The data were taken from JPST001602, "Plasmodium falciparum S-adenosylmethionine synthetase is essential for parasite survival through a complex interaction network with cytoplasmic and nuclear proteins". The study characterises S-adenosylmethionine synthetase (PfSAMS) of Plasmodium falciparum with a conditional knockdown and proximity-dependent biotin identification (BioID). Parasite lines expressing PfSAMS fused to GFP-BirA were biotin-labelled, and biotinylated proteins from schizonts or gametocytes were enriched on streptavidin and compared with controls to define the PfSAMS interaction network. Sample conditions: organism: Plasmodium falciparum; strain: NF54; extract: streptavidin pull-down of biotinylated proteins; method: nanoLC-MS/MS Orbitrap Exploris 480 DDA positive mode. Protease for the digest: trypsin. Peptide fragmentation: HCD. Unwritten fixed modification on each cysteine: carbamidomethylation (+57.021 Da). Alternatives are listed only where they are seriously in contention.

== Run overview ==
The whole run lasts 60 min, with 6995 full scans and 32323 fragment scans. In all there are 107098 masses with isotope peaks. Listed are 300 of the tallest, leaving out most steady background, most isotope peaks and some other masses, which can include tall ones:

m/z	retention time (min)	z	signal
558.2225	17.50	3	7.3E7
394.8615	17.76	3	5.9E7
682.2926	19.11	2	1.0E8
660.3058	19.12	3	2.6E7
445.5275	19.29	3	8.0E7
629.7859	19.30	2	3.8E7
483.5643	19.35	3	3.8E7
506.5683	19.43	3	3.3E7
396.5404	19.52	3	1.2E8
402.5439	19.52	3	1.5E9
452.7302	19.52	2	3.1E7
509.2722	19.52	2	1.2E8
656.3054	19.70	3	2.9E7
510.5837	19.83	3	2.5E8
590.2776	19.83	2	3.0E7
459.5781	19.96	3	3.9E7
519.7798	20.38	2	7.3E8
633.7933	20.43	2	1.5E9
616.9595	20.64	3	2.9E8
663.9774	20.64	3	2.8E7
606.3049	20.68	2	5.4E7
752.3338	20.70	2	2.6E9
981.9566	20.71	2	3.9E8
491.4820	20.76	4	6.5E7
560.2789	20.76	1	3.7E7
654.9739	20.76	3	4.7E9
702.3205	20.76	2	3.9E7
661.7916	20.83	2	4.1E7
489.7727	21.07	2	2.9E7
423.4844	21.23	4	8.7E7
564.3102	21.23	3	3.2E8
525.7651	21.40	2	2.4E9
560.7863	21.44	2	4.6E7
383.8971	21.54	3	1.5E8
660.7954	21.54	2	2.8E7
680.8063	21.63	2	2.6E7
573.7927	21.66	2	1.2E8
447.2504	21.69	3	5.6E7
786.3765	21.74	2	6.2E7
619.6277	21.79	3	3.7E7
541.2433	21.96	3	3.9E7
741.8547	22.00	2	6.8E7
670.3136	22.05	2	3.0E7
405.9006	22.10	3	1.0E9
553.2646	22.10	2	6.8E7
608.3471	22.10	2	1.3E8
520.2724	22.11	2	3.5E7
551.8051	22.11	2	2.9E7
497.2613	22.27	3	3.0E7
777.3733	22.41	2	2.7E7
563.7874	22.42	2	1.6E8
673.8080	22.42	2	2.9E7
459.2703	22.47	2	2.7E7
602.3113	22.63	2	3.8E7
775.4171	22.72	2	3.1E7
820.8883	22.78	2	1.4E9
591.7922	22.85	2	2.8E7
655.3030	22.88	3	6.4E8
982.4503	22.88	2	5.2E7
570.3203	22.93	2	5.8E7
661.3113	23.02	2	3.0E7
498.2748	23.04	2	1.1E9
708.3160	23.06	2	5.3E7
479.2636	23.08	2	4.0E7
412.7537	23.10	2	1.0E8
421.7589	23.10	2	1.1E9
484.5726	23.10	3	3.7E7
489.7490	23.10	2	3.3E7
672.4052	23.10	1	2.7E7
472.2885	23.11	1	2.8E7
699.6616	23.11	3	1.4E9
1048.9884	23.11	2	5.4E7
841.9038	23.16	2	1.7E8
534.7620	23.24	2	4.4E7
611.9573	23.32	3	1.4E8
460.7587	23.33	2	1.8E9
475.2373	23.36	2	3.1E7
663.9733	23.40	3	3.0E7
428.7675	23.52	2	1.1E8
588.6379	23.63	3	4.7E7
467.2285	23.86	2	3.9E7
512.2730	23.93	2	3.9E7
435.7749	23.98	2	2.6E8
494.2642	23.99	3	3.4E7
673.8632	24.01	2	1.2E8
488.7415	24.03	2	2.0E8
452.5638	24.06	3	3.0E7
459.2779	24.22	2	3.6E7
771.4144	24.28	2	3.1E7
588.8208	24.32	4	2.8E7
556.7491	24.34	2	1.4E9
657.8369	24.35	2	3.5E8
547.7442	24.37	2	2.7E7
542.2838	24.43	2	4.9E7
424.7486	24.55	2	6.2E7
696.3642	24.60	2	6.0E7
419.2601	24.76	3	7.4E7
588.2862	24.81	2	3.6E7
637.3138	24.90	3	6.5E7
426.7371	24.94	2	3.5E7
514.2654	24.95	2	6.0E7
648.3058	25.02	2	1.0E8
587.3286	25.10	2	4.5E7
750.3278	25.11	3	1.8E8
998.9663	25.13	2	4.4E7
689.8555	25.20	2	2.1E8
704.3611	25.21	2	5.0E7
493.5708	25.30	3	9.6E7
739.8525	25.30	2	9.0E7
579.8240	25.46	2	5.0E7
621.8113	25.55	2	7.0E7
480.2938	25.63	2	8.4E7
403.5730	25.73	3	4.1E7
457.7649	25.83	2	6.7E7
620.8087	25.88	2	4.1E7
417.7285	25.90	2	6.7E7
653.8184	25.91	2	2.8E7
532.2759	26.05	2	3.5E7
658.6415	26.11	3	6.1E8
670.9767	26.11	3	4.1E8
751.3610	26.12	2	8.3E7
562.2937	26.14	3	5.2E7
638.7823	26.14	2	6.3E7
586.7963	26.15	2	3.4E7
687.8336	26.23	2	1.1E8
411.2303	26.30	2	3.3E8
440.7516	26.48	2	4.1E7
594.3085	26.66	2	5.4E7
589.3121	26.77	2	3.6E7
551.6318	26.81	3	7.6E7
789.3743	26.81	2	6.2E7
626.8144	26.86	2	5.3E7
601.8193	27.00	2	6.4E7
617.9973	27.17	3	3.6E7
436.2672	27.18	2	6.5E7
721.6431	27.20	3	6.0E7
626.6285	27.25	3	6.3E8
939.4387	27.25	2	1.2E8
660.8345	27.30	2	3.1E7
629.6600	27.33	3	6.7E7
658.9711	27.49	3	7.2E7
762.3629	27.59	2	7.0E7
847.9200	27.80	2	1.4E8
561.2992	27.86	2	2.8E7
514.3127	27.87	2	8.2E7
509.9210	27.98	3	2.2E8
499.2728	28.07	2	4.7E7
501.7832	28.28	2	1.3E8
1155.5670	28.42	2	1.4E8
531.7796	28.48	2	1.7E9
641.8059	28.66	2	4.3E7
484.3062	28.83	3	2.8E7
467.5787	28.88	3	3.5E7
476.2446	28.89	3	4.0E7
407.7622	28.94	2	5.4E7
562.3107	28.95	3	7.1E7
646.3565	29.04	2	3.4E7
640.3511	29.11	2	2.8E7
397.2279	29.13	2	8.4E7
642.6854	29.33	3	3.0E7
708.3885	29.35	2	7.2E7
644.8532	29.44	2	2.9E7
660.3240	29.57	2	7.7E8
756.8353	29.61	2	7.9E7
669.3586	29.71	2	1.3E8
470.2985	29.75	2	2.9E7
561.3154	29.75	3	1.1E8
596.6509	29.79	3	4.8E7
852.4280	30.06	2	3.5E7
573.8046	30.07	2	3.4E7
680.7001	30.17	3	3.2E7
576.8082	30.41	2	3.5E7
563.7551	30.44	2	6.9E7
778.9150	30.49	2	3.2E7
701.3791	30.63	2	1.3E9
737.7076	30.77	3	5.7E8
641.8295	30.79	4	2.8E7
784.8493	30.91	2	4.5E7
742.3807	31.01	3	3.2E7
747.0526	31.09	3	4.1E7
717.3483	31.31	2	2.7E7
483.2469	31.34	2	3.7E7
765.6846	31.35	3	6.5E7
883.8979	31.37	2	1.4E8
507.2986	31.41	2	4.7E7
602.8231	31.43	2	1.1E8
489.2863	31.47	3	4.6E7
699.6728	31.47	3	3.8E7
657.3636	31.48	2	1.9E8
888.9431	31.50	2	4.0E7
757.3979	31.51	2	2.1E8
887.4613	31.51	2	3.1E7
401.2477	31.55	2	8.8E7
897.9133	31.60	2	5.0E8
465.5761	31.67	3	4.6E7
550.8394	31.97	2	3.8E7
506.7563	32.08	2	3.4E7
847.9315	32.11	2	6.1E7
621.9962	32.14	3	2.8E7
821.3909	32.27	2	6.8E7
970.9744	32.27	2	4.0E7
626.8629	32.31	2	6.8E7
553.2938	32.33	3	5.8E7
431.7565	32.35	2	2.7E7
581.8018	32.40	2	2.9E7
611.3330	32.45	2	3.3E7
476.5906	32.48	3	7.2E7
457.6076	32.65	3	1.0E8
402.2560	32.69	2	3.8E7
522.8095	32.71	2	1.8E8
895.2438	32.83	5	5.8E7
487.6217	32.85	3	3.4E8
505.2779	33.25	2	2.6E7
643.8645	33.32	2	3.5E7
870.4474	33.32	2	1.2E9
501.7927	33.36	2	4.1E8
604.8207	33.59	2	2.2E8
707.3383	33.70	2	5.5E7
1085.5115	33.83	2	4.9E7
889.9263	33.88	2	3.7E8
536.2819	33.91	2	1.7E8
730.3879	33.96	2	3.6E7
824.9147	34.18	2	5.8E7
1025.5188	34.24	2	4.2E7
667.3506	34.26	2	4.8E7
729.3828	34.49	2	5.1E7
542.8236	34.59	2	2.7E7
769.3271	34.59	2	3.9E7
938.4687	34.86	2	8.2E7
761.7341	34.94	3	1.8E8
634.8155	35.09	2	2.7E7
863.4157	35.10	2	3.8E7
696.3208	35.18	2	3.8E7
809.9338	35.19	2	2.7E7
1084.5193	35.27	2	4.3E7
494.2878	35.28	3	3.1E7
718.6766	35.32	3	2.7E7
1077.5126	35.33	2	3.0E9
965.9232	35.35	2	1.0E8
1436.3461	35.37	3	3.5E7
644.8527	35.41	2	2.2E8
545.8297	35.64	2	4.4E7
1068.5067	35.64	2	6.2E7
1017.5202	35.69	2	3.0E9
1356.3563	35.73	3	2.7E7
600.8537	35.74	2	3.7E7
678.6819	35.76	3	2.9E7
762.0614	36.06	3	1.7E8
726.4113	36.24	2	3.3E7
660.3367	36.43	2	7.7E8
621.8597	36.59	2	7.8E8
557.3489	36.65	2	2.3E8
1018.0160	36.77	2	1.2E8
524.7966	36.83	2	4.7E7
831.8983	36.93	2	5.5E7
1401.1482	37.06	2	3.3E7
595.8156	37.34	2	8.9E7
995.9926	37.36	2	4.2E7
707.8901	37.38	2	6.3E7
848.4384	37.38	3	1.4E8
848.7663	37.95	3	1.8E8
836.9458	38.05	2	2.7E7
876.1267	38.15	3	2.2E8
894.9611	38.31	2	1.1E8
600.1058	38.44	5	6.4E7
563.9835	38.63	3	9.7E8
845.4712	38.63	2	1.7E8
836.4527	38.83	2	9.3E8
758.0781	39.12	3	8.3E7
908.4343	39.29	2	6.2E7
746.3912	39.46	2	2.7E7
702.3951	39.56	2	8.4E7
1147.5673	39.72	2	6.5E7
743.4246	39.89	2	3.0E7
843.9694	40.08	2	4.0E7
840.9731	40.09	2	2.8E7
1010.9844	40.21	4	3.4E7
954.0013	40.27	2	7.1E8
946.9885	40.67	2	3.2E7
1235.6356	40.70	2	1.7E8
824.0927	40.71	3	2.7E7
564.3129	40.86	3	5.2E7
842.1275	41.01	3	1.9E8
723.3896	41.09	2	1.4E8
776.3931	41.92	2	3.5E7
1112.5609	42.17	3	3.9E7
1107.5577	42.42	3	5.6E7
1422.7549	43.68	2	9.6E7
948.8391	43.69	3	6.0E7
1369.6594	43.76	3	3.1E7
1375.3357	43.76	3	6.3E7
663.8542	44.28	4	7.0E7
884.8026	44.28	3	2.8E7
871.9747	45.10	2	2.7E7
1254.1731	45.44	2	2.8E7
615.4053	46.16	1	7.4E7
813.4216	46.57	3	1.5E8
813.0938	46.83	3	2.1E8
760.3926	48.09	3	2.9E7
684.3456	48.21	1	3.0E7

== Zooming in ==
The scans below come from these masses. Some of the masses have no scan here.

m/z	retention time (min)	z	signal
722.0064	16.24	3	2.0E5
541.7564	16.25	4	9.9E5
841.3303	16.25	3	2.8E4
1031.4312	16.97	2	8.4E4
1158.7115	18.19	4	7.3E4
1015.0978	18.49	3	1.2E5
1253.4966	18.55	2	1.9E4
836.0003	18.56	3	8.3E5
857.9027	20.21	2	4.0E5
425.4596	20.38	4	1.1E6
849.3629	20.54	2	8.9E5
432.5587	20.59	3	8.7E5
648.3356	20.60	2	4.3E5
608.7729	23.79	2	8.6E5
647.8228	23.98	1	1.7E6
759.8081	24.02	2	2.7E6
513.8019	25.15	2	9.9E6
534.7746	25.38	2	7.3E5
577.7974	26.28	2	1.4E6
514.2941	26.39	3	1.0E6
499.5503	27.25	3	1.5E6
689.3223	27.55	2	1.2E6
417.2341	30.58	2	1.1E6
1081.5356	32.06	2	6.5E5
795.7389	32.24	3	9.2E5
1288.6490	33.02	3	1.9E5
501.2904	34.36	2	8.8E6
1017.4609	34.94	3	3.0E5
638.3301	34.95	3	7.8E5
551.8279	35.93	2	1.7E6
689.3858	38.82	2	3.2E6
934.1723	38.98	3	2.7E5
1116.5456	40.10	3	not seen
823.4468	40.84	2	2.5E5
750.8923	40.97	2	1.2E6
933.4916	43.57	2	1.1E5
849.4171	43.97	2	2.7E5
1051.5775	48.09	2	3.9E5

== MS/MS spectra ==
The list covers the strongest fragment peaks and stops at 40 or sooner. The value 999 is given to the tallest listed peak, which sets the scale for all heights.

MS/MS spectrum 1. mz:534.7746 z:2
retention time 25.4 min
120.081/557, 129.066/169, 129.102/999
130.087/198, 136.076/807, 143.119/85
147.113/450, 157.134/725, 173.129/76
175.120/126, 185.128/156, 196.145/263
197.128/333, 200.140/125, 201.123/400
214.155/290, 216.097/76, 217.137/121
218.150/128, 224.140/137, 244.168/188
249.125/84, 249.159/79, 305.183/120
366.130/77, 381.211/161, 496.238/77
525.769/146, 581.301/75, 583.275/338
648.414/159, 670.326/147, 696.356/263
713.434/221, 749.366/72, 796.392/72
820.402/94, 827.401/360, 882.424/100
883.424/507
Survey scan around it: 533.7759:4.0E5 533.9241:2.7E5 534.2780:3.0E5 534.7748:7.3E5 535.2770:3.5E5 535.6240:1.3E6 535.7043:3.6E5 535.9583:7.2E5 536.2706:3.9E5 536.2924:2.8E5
ID: unknown

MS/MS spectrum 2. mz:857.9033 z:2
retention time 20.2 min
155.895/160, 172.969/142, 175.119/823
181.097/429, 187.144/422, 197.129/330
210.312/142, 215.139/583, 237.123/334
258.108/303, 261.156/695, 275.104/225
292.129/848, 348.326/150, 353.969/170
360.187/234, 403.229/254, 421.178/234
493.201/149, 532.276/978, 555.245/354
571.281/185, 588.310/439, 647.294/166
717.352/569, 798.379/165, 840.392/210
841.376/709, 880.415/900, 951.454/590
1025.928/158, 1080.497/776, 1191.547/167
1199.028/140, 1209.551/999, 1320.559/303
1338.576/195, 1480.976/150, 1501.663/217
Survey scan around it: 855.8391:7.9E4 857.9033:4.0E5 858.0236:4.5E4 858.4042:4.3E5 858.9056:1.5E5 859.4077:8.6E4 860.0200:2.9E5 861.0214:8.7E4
ID: LTYQEEAYENNVNK
Conf.: 0.99
Assigned peaks: a2 = 187.144, b2-H2O = 197.129, b2 = 215.139, int QE = 258.108, y2 = 261.156, int YQ = 292.129, y5-NH3 = 571.281, y5 = 588.310, y6 = 717.352, y7 = 880.415, y8 = 951.454, y9 = 1080.497, y11-NH3 = 1320.559

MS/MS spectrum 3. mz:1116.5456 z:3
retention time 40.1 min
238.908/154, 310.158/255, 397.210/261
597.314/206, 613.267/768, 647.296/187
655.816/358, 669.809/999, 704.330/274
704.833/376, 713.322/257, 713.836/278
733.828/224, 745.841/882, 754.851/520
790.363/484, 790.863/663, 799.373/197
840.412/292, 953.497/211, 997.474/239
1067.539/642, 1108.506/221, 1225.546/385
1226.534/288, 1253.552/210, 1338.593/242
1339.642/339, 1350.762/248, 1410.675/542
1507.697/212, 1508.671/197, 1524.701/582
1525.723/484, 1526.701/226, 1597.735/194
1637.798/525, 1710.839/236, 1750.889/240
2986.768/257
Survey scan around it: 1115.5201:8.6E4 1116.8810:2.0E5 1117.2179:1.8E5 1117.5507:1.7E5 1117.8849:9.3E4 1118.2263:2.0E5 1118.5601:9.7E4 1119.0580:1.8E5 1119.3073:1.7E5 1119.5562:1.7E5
ID: K(+226.08)EIHFDDNISTAIINDDINIENSIYSK
Conf.: 0.90
Assigned peaks: y3 = 397.210, b3 = 597.314, b8^2 = 613.267, b9^2 = 669.809, b10-H2O^2 = 704.330, b10-H2O^2 isotope = 704.833, b10^2 = 713.322, b11-H2O^2 = 754.851, b12-H2O^2 = 790.363, b12-NH3^2 = 790.863, b12^2 = 799.373, y7 = 840.412, y8 = 953.497, y9 = 1067.539, b8 = 1225.546, b9 = 1338.593, y12 = 1410.675, y13-NH3 = 1507.697, b11-H2O = 1508.671, y13 = 1524.701, b11 = 1526.701, b12 = 1597.735, y14 = 1637.798, b13 = 1710.839, y15 = 1750.889

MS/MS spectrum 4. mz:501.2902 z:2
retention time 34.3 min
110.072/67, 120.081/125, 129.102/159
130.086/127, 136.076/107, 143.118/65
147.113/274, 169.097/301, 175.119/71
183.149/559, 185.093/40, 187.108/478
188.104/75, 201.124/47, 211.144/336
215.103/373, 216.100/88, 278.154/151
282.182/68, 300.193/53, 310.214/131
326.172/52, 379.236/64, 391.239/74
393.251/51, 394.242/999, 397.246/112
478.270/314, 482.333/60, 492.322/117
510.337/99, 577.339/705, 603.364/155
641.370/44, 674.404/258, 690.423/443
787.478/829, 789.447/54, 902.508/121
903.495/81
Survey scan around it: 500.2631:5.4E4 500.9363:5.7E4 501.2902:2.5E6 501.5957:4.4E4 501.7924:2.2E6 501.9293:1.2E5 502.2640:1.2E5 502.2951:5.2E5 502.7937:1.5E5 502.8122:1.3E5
ID: VDPLVSLMK
Conf.: 0.99
Assigned peaks: y1-H2O = 129.102, y1-NH3 = 130.086, y1 = 147.113, int PL-CO = 183.149, a2 = 187.108, int SL = 201.124, int PL = 211.144, b2 = 215.103, y2 = 278.154, int LVS-H2O = 282.182, int LVS = 300.193, int PLV = 310.214, int DPL = 326.172, y3 = 391.239, y7^2 = 394.242, int PLVS = 397.246, y4 = 478.270, y5 = 577.339, int PLVSLM = 641.370, y6 = 690.423, y7 = 787.478, y8 = 902.508

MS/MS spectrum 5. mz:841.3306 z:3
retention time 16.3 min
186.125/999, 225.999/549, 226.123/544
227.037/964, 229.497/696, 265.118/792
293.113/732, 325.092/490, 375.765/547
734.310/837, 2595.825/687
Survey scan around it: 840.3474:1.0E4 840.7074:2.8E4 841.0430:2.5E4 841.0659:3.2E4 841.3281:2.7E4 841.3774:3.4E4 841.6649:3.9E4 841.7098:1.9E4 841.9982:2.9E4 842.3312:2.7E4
ID: YENFDNEDEKNNM(+15.99)EPNDCTK
Conf.: 0.60
Assigned peaks: a2 = 265.118, b2 = 293.113, y6 = 734.310

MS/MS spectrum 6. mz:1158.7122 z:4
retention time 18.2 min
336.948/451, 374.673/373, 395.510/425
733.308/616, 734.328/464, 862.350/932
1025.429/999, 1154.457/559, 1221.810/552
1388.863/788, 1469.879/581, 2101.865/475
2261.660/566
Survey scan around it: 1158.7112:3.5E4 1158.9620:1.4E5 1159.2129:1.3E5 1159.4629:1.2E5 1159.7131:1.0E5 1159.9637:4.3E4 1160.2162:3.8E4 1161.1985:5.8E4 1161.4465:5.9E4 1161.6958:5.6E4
ID: ILENDEEEATDDNEEKNEEEKNDDNEEEEEYENNDNEK
Conf.: 0.60
Assigned peaks: y6 = 733.308, y7 = 862.350, y8 = 1025.429, y9 = 1154.457

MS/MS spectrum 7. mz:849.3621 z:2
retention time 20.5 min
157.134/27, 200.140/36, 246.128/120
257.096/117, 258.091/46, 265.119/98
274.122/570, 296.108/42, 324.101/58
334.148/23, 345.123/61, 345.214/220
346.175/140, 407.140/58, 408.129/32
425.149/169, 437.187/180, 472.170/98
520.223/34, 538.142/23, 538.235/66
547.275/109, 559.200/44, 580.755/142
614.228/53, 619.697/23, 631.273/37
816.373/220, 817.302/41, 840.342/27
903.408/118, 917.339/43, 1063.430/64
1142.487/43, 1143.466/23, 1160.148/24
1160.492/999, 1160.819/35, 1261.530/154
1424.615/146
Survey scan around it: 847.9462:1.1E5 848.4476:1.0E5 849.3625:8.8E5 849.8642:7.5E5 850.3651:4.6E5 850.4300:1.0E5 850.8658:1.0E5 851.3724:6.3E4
ID: ICYTPCSPGDSDPTK
Conf.: 0.99
Assigned peaks: a2 = 246.128, int PC = 258.091, int YT = 265.119, b2 = 274.122, int CY-CO = 296.108, int CY = 324.101, int PCS = 345.123, y3 = 345.214, int CYT-H2O = 407.140, int CYT = 425.149, b3 = 437.187, int PGDSD = 472.170, b4-H2O = 520.223, b4 = 538.235, y5 = 547.275, y11^2 = 580.755, int PCSPGD = 614.228, y12^2 = 631.273, y8 = 816.373, y9 = 903.408, y10 = 1063.430, y11-H2O = 1142.487, y11-NH3 = 1143.466, y11 = 1160.492, y12 = 1261.530, y13 = 1424.615

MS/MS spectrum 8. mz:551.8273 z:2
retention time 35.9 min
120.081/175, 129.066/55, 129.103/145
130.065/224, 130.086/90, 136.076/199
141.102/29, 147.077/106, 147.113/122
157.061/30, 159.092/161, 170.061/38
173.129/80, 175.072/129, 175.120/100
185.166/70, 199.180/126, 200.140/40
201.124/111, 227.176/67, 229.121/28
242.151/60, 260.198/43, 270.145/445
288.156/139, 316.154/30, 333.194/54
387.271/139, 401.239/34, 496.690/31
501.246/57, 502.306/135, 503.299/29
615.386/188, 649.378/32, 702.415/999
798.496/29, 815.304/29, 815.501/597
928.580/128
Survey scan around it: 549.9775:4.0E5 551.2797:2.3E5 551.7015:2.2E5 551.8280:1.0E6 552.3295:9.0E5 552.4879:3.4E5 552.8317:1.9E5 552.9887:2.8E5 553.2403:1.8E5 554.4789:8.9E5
ID: SSLLSLDIVR
Conf.: 0.99
Assigned peaks: a2 = 147.077, b2-H2O = 157.061, int SL-CO = 173.129, b2 = 175.072, y1 = 175.120, int LL-CO = 199.180, int SL = 201.124, int LL = 227.176, int LD = 229.121, b3-H2O = 270.145, b3 = 288.156, y3 = 387.271, b4 = 401.239, y4 = 502.306, y5 = 615.386, y6 = 702.415, y7 = 815.501, y8 = 928.580

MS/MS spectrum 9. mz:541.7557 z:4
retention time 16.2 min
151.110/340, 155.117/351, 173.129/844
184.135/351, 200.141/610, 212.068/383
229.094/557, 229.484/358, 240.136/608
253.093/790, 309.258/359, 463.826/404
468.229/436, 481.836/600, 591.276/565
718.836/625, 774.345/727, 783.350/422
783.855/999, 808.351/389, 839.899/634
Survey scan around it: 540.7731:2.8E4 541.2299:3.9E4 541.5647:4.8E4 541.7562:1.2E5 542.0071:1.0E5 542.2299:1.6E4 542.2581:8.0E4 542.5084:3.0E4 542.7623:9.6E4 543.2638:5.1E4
ID: GSINNLEEDEKKDTSNNEK
Conf.: 0.90
Assigned peaks: b3-H2O = 240.136, y8^2 = 468.229, y5 = 591.276, y12^2 = 718.836, y13-H2O^2 = 774.345, y13^2 = 783.350, y14^2 = 839.899

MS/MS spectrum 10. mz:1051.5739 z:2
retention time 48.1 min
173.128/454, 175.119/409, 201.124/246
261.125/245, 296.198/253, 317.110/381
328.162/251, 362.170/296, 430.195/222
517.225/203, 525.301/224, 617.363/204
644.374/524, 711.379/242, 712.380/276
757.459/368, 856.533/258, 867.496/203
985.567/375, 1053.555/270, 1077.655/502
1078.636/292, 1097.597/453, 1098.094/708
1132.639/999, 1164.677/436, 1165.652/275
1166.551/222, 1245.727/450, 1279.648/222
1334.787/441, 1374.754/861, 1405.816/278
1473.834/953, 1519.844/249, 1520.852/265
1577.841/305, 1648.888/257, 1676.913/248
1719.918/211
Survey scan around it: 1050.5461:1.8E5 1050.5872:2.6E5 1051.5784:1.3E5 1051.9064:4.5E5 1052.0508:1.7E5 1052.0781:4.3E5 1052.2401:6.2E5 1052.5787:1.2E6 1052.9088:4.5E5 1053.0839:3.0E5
ID: ANAAVVEMELATLMVIGTLR
Conf.: 0.60
Alternative assignments: AREREAGRPGVLQAPPGSPR as its M+1 isotope 0.10
Assigned peaks (top candidate): y1 = 175.119, b4 = 328.162, y9-H2O = 985.567

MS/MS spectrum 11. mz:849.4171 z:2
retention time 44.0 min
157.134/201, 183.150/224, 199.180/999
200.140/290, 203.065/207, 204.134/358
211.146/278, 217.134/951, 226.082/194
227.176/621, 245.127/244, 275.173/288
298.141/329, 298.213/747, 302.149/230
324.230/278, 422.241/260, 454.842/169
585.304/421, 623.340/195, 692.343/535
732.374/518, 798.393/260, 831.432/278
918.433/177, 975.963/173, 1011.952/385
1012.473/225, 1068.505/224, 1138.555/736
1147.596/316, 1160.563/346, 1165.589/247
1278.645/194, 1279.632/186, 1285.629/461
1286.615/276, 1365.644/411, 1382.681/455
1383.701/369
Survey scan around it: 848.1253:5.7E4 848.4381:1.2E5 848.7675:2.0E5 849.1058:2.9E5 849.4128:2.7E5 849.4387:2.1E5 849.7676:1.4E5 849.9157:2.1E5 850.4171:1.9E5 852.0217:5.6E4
ID: DSIPFGSYVFYFAGK
Conf.: 0.99
Assigned peaks: b2 = 203.065, y2 = 204.134, y3 = 275.173, b3-H2O = 298.141, int PFG = 302.149, y4 = 422.241, y5 = 585.304, y6 = 732.374, y7 = 831.432, y10 = 1138.555, y11 = 1285.629, y12-NH3 = 1365.644, y12 = 1382.681

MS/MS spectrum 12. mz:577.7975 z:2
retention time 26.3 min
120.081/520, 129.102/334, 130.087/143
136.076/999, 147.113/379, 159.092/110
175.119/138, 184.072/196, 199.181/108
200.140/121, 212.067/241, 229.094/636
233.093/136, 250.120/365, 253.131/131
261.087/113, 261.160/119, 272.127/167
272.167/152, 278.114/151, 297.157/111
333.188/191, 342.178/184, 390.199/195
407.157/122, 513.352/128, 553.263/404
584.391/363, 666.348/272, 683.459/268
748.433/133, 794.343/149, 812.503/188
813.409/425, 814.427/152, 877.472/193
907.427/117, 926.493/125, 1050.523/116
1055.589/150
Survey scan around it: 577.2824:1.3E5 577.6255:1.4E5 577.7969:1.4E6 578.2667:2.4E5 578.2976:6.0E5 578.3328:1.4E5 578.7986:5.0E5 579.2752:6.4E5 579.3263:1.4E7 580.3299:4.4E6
ID: NNIFIYNEK
Conf.: 0.99
Assigned peaks: immonium F = 120.081, y1-H2O = 129.102, y1-NH3 = 130.087, immonium Y = 136.076, y1 = 147.113, b2-NH3 = 212.067, b2 = 229.094, int YN-CO = 250.120, int IF = 261.160, int YN = 278.114, b3 = 342.178, y3 = 390.199, int YNE = 407.157, y4 = 553.263, y5 = 666.348, y6 = 813.409, y7 = 926.493

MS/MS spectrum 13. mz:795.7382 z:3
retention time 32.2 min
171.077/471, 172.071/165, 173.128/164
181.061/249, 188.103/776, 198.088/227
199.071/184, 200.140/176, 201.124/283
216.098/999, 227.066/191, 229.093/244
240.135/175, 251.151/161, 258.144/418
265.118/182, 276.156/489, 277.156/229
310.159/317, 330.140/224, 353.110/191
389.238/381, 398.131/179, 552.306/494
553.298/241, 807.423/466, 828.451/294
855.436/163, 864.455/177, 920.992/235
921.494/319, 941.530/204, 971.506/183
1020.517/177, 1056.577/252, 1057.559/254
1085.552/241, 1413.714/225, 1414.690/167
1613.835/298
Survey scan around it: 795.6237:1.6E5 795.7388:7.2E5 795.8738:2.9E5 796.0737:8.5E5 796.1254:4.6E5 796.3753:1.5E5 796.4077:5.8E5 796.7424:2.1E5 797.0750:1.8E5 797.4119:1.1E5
ID: NTNNTNISLNDKDIYIYIEK
Conf.: 0.99
Assigned peaks: int IS-CO = 173.128, a2 = 188.103, b2-H2O = 198.088, b2-NH3 = 199.071, int IS = 201.124, b2 = 216.098, int NN = 229.093, y2-H2O = 258.144, y2 = 276.156, int IY = 277.156, b3 = 330.140, y3 = 389.238, y4 = 552.306, int IYIY = 553.298, y13^2 = 807.423, y6 = 828.451, y15^2 = 920.992, y15^2 isotope = 921.494, y7 = 941.530, y16^2 = 971.506, y8 = 1056.577, y18^2 = 1085.552, y11 = 1413.714, y13 = 1613.835

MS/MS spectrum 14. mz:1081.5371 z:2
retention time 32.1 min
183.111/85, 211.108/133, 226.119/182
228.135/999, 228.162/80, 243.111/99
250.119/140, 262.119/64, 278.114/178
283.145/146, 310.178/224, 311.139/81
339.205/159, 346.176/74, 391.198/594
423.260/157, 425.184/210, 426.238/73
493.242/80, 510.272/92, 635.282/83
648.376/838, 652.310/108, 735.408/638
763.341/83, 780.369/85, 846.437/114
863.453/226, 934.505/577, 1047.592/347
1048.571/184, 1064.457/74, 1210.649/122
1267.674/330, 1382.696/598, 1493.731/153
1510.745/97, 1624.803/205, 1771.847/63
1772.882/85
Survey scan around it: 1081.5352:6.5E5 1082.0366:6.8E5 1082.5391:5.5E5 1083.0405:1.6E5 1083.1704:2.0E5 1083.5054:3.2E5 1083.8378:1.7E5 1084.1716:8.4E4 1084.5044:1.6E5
ID: INYFNQN(+0.98)GYLAQSPQLYK
Conf.: 0.99
Assigned peaks: b2-NH3 = 211.108, int PQ = 226.119, b2 = 228.135, int NQ = 243.111, int NY-CO = 250.119, int FN = 262.119, int NY = 278.114, int YF-CO = 283.145, y2 = 310.178, int YF = 311.139, int PQL = 339.205, b3 = 391.198, y3 = 423.260, int NYF = 425.184, int SPQL = 426.238, b5-NH3 = 635.282, y5 = 648.376, b5 = 652.310, y6 = 735.408, b6-NH3 = 763.341, b6 = 780.369, y7-NH3 = 846.437, y7 = 863.453, y8 = 934.505, y9 = 1047.592, y10 = 1210.649, y11 = 1267.674, y12 = 1382.696, y13-NH3 = 1493.731, y13 = 1510.745, y14 = 1624.803, y15 = 1771.847

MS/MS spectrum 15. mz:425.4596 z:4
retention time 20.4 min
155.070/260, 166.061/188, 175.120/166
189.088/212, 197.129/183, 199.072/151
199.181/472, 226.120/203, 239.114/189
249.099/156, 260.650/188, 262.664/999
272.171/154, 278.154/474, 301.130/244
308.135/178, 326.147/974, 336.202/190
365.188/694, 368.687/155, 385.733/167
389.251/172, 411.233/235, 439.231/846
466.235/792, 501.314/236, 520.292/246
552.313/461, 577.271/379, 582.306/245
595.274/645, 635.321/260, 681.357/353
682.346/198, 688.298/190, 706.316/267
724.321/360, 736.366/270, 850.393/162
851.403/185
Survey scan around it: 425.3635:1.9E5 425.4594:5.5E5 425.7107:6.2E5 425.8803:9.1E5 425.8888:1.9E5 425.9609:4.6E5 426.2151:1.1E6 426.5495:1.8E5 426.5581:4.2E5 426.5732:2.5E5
ID: IIYHSSFDTDMNKK
Conf.: 0.90
Assigned peaks: a2 = 199.181, y4^2 = 260.650, y6^2 = 368.687, y3 = 389.251, y4 = 520.292, y5 = 635.321, y6 = 736.366
Probable second peptide in the scan: STHLLEETSMK, charge 3, m/z 425.88; its peaks: b2 = 189.088, y2 = 278.154, b3 = 326.147, y3 = 365.188, b4 = 439.231, y4 = 466.235, b5 = 552.313, y5 = 595.274, b6 = 681.357, y6 = 724.321

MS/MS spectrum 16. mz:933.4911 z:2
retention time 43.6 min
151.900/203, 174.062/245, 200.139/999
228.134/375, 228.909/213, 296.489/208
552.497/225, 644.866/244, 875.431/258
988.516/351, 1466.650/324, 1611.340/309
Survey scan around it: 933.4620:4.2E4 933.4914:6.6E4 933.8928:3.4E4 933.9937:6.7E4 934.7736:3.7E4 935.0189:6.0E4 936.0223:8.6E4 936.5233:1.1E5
ID: NILSSSYLLSSPFYFK
Conf.: 0.60
Assigned peaks: a2 = 200.139, b2 = 228.134, y7 = 875.431, y8 = 988.516

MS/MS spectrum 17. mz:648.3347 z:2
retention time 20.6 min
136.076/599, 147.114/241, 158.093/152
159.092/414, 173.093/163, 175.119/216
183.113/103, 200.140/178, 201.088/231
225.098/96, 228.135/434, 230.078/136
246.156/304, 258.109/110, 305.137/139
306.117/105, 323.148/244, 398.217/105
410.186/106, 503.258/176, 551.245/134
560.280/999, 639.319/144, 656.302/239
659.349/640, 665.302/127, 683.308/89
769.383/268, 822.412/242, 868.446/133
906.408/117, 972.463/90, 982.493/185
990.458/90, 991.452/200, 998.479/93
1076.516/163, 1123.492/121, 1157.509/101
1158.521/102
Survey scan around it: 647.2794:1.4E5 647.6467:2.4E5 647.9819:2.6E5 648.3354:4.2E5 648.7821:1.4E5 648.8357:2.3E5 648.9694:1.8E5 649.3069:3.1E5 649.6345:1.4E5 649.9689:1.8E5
ID: EALNVLHENEK
Conf.: 0.99
Assigned peaks: y1 = 147.114, a2 = 173.093, b2 = 201.088, p-H2O^2 = 639.319, y5 = 656.302, y6 = 769.383, y7 = 868.446, y8 = 982.493

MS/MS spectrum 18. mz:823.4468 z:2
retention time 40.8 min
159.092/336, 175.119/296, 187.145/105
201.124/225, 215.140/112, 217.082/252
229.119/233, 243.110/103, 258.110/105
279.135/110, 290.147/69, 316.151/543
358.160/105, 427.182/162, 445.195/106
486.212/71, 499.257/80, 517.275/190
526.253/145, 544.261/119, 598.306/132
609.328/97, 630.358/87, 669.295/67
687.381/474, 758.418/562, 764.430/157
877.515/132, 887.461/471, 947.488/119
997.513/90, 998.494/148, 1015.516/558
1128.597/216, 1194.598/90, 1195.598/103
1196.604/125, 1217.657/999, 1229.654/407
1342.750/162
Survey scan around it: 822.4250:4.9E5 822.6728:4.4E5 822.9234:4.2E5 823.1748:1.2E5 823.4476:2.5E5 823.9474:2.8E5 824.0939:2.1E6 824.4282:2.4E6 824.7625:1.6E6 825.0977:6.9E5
ID: TDVLPNELFLEVTR
Conf.: 0.90
Assigned peaks: y1 = 175.119, b2 = 217.082, b3 = 316.151, y10^2 = 609.328, y6 = 764.430, y7 = 877.515, y10 = 1217.657
Probable second peptide in the scan: VEESVVNQGWITLQEAGINLDR, charge 3, m/z 824.09; its peaks: b2 = 229.119, y2 = 290.147, b3 = 358.160, b4 = 445.195, y4 = 517.275, b5 = 544.261, y5 = 630.358, y6 = 687.381, y7 = 758.418, y8 = 887.461, y9 = 1015.516, y10 = 1128.597, y11 = 1229.654

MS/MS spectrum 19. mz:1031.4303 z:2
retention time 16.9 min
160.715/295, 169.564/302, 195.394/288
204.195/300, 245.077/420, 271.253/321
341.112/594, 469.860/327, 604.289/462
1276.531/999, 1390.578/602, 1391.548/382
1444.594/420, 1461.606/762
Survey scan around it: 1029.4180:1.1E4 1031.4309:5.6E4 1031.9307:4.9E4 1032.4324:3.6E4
ID: ENDELANGNEENENDEVK
Conf.: 0.60
Assigned peaks: int DE = 245.077, b3-H2O = 341.112, y5 = 604.289, y11 = 1276.531, y12 = 1390.578, y13-NH3 = 1444.594, y13 = 1461.606

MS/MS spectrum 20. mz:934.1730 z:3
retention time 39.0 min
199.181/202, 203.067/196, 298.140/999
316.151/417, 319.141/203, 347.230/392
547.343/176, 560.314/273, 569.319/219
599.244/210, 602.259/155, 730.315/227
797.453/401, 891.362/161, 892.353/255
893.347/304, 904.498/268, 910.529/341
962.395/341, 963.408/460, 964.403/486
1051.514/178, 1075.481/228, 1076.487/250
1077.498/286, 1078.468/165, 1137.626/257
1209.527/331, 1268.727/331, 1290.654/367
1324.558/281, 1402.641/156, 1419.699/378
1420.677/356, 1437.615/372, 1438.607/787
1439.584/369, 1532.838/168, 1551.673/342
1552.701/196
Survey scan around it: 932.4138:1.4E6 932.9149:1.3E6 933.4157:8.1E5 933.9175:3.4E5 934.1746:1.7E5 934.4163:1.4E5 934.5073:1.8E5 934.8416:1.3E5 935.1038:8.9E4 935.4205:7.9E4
ID: KNVIDQVIGSTLIESNNADEITVTVK
Conf.: 0.90
Assigned peaks: y3 = 347.230, y5 = 547.343, b11-H2O^2 = 569.319, b7 = 797.453, y8 = 904.498, b8 = 910.529, b11-H2O = 1137.626, b12 = 1268.727, y12 = 1290.654, y13 = 1419.699

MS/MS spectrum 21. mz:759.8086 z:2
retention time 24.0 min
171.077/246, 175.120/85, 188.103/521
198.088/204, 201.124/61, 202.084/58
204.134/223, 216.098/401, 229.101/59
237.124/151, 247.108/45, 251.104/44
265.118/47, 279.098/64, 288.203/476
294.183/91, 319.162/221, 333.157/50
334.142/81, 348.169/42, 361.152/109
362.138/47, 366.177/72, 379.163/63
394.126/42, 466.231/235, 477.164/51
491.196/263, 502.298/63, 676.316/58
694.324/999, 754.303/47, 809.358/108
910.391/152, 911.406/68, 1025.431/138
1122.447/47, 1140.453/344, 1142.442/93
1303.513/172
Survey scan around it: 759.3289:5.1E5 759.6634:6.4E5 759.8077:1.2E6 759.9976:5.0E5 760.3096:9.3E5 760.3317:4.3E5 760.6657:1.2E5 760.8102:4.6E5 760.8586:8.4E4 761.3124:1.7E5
ID: NTYDDTDPMFDGK
Conf.: 0.99
Assigned peaks: a2 = 188.103, b2-H2O = 198.088, y2 = 204.134, b2 = 216.098, int PM = 229.101, int TY-CO = 237.124, int TY-H2O = 247.108, int YD-CO = 251.104, int TY = 265.118, int YD = 279.098, y3 = 319.162, b3-H2O = 361.152, b3-NH3 = 362.138, b3 = 379.163, int YDD = 394.126, y4 = 466.231, b4-NH3 = 477.164, int DPMF = 491.196, y6-H2O = 676.316, y6 = 694.324, y7 = 809.358, y8 = 910.391, y9 = 1025.431, y10-H2O = 1122.447, y10 = 1140.453, y11 = 1303.513

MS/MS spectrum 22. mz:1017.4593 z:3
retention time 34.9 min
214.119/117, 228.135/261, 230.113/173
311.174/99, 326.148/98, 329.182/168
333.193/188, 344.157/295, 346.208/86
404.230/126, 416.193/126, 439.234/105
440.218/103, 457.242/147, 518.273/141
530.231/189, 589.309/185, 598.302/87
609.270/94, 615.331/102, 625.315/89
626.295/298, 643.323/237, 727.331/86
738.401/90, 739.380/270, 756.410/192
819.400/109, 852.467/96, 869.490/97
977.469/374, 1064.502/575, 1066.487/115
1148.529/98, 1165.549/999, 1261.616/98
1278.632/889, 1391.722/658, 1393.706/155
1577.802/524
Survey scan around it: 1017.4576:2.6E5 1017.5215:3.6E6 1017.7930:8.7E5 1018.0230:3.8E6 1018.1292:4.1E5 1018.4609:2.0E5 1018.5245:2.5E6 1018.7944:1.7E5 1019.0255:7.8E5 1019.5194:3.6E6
ID: VNFDNSMLSEEHLLSVCANYTYNSDK
Conf.: 0.60
Assigned peaks: b2 = 214.119, a3 = 333.193, b3-NH3 = 344.157, y6 = 727.331
Probable second peptide in the scan: INTQWLLTSGTTEANAWK, charge 2, m/z 1017.52; its peaks: b2 = 228.135, b3 = 329.182, y3 = 404.230, b4 = 457.242, y4 = 518.273, y5 = 589.309, b5 = 643.323, y7 = 819.400, b7 = 869.490, y9 = 977.469, y10 = 1064.502, y11 = 1165.549, y12 = 1278.632, y13 = 1391.722, y14 = 1577.802

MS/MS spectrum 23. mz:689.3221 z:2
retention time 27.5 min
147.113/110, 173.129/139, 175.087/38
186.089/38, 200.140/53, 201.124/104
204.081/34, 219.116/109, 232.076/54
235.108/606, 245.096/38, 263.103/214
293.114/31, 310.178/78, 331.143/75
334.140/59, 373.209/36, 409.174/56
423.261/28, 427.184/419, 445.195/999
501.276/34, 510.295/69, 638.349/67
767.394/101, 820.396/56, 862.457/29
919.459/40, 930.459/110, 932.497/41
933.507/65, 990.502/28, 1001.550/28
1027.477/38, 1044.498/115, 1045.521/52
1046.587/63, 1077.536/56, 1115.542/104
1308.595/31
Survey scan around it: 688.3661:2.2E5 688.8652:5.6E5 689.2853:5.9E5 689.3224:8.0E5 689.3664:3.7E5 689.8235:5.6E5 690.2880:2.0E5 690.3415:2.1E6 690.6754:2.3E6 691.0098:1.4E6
ID: DFANYEQSLYK
Conf.: 0.99
Assigned peaks: y1 = 147.113, a2 = 235.108, b2-H2O = 245.096, b2 = 263.103, y2 = 310.178, b3 = 334.140, y3 = 423.261, y4 = 510.295, y5 = 638.349, y6 = 767.394, y7 = 930.459, y8-NH3 = 1027.477, y8 = 1044.498, y9 = 1115.542

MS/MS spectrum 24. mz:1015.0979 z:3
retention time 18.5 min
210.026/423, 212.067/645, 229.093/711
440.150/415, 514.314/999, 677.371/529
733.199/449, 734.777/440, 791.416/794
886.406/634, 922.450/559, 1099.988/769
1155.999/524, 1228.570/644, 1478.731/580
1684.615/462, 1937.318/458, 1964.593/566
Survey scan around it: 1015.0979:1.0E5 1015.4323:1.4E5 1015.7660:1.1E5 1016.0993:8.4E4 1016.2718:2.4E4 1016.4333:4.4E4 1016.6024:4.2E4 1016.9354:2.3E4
ID: NNNNMEQGNQEYENENAQMNYPNKR
Conf.: 0.90
Assigned peaks: b2-NH3 = 212.067, b2 = 229.093, b4-NH3 = 440.150, y4 = 514.314, y5 = 677.371, y6 = 791.416, y7 = 922.450, y18^2 = 1099.988

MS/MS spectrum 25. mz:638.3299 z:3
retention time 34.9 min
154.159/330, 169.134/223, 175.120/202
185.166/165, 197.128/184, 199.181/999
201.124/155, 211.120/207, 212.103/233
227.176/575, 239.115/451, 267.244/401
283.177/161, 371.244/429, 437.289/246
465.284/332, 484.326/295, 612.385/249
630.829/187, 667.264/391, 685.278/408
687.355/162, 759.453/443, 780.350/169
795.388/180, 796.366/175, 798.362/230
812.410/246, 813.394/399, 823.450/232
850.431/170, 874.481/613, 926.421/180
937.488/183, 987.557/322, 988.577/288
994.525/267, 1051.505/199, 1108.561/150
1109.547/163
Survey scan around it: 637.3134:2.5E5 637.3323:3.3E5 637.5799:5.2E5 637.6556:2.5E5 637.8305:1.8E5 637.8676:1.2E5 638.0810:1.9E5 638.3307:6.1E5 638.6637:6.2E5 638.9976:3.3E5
ID: THQCGTIQLDFQLPVR
Conf.: 0.99
Assigned peaks: y1 = 175.120, a2 = 211.120, b2 = 239.115, y3 = 371.244, y4 = 484.326, y5 = 612.385, b6-H2O = 667.264, b6 = 685.278, y6 = 759.453, b7-H2O = 780.350, b7 = 798.362, y7 = 874.481, b8 = 926.421, y8 = 987.557

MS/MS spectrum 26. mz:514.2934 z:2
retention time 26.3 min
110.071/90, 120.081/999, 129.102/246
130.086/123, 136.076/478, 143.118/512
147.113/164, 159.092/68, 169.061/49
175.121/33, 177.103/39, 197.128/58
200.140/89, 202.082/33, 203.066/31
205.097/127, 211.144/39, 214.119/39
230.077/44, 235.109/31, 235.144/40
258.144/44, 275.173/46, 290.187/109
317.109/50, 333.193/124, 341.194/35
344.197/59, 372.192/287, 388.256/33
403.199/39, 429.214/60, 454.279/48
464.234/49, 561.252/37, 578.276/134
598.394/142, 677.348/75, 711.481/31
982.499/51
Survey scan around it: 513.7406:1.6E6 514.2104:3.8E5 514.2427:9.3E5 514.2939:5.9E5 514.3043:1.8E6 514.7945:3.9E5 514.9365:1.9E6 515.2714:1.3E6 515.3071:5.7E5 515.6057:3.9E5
ID: SN(+0.98)NLPLIQK
Conf.: 0.70
Alternative assignments: SNN(+0.98)LPLIQK 0.20
Assigned peaks (top candidate): y1-H2O = 129.102, y1-NH3 = 130.086, y1 = 147.113, b2 = 203.066, y2-NH3 = 258.144, y2 = 275.173, b3 = 317.109, y3 = 388.256, y5 = 598.394, y6 = 711.481

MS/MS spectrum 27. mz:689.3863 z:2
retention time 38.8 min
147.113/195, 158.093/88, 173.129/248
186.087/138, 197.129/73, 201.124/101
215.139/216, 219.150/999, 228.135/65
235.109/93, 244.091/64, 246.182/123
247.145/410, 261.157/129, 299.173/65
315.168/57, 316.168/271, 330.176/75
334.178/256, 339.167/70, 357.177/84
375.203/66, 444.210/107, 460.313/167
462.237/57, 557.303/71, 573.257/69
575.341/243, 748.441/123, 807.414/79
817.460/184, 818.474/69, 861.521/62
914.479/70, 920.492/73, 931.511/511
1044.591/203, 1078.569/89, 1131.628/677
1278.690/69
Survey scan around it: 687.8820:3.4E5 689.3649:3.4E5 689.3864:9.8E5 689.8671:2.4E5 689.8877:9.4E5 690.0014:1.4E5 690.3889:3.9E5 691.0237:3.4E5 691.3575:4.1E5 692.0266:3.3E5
ID: VFSLNEIDTLVK
Conf.: 0.99
Assigned peaks: y1 = 147.113, int SL-CO = 173.129, int TL-H2O = 197.129, int SL = 201.124, int TL = 215.139, a2 = 219.150, int LN = 228.135, int FS = 235.109, int NE = 244.091, y2 = 246.182, b2 = 247.145, int SLN = 315.168, b3-H2O = 316.168, b3 = 334.178, int LNE-H2O = 339.167, int LNE = 357.177, int SLNE = 444.210, y4 = 460.313, int FSLN = 462.237, y10-H2O^2 = 557.303, y5 = 575.341, y7 = 817.460, y8-NH3 = 914.479, y8 = 931.511, y9 = 1044.591, y10 = 1131.628, y11 = 1278.690

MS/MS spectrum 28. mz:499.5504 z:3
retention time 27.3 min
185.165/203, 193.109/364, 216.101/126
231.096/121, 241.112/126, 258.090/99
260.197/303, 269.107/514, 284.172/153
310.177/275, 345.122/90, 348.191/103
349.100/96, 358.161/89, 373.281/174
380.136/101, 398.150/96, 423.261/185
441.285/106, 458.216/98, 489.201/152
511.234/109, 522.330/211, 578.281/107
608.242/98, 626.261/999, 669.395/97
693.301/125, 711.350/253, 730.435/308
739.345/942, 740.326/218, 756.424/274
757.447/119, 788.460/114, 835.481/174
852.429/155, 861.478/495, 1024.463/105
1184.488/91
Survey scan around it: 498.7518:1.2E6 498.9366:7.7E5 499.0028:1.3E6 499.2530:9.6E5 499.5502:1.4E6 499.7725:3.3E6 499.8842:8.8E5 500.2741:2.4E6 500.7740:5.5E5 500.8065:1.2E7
ID: TNPCSLMDYMHK
Conf.: 0.90
Assigned peaks: b2 = 216.101, y2 = 284.172, y4 = 578.281, y5 = 693.301, y8 = 1024.463, y9 = 1184.488

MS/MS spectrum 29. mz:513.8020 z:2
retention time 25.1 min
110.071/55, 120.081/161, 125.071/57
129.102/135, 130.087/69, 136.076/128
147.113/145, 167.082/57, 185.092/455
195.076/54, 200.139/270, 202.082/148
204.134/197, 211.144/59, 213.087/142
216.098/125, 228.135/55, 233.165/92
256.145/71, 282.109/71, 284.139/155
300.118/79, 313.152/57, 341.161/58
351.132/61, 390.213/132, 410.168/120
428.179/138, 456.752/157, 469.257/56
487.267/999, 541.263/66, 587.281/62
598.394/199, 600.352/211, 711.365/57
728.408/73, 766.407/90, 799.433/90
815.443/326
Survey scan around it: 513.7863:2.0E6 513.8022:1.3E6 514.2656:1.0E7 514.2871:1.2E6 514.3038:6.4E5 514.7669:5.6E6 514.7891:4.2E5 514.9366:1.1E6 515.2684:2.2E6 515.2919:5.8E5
ID: SNNLPLIQK
Conf.: 0.90
Assigned peaks: y1-H2O = 129.102, y1-NH3 = 130.087, y1 = 147.113, b2 = 202.082, y5 = 598.394
Probable second peptide in the scan: DPSQIPWGK, charge 2, m/z 514.27; its peaks: y2 = 204.134, b2 = 213.087, b3 = 300.118, y3 = 390.213, b4 = 428.179, y4 = 487.267, b5 = 541.263, y5 = 600.352, y6 = 728.408, y7 = 815.443

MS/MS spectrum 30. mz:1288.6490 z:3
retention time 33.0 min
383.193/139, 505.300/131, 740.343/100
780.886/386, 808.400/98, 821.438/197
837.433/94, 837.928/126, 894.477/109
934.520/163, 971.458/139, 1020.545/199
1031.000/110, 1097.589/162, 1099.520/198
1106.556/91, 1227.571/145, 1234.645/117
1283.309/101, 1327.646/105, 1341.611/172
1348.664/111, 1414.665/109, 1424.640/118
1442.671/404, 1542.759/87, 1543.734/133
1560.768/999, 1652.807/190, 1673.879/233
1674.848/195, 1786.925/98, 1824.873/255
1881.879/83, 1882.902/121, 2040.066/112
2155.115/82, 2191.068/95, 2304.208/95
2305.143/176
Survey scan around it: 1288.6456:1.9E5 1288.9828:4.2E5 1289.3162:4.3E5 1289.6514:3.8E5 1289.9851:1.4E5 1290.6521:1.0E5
ID: unidentified

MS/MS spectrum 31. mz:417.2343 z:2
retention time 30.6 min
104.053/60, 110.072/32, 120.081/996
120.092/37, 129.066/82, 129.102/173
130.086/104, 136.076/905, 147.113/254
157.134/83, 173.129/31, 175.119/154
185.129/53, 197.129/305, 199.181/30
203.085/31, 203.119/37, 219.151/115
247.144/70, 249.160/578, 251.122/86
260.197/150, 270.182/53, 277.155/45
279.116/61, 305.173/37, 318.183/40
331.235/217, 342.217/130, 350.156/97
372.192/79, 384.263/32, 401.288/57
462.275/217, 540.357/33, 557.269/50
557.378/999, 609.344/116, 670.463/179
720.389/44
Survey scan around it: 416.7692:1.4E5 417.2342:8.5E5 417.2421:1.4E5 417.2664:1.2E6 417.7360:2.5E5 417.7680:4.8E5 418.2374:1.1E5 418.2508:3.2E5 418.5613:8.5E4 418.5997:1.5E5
ID: unidentified

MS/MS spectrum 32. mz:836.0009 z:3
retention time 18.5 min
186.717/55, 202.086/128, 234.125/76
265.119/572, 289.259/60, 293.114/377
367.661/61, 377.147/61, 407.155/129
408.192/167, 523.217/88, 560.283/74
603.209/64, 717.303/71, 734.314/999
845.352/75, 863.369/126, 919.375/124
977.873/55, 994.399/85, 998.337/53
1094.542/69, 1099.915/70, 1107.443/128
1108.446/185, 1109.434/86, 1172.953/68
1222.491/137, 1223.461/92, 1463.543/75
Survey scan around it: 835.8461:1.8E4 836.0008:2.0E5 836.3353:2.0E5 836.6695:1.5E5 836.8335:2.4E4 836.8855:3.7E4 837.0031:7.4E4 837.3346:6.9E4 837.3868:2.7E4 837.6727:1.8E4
ID: YENFDNEDEKNNMEPNDCTK
Conf.: 0.99
Assigned peaks: a2 = 265.119, b2 = 293.114, y6^2 = 367.661, int NFD = 377.147, b3 = 407.155, y3 = 408.192, y4 = 523.217, y6 = 734.314, y7-H2O = 845.352, y7 = 863.369, y15^2 = 919.375, y8 = 994.399, y18^2 = 1107.443, y9 = 1108.446, y10 = 1222.491

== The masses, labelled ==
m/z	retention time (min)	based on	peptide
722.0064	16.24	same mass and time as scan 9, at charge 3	GSINNLEEDEKKDTSNNEK
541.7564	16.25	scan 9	GSINNLEEDEKKDTSNNEK
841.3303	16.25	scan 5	YENFDNEDEKNNM(+15.99)EPNDCTK (uncertain)
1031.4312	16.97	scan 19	ENDELANGNEENENDEVK (uncertain)
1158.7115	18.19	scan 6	ILENDEEEATDDNEEKNEEEKNDDNEEEEEYENNDNEK (uncertain)
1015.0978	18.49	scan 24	NNNNMEQGNQEYENENAQMNYPNKR
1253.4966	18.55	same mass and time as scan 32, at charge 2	YENFDNEDEKNNMEPNDCTK
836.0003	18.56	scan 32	YENFDNEDEKNNMEPNDCTK
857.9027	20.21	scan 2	LTYQEEAYENNVNK
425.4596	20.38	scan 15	IIYHSSFDTDMNKK
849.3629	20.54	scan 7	ICYTPCSPGDSDPTK
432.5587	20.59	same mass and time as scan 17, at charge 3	EALNVLHENEK
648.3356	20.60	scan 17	EALNVLHENEK
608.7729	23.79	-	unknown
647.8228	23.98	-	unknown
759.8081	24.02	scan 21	NTYDDTDPMFDGK
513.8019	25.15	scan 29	SNNLPLIQK
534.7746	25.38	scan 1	unknown
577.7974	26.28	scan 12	NNIFIYNEK
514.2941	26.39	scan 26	SN(+0.98)NLPLIQK (site uncertain)
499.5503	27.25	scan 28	TNPCSLMDYMHK
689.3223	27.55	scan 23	DFANYEQSLYK
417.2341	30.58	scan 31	unknown
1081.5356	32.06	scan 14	INYFNQN(+0.98)GYLAQSPQLYK
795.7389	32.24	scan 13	NTNNTNISLNDKDIYIYIEK
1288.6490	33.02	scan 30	unknown
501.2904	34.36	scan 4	VDPLVSLMK
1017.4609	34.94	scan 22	VNFDNSMLSEEHLLSVCANYTYNSDK (uncertain)
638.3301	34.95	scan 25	THQCGTIQLDFQLPVR
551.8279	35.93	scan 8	SSLLSLDIVR
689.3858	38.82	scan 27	VFSLNEIDTLVK
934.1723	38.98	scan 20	KNVIDQVIGSTLIESNNADEITVTVK
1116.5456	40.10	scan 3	K(+226.08)EIHFDDNISTAIINDDINIENSIYSK
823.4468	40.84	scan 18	TDVLPNELFLEVTR
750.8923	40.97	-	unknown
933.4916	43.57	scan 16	NILSSSYLLSSPFYFK (uncertain)
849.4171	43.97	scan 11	DSIPFGSYVFYFAGK
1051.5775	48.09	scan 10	ANAAVVEMELATLMVIGTLR (uncertain)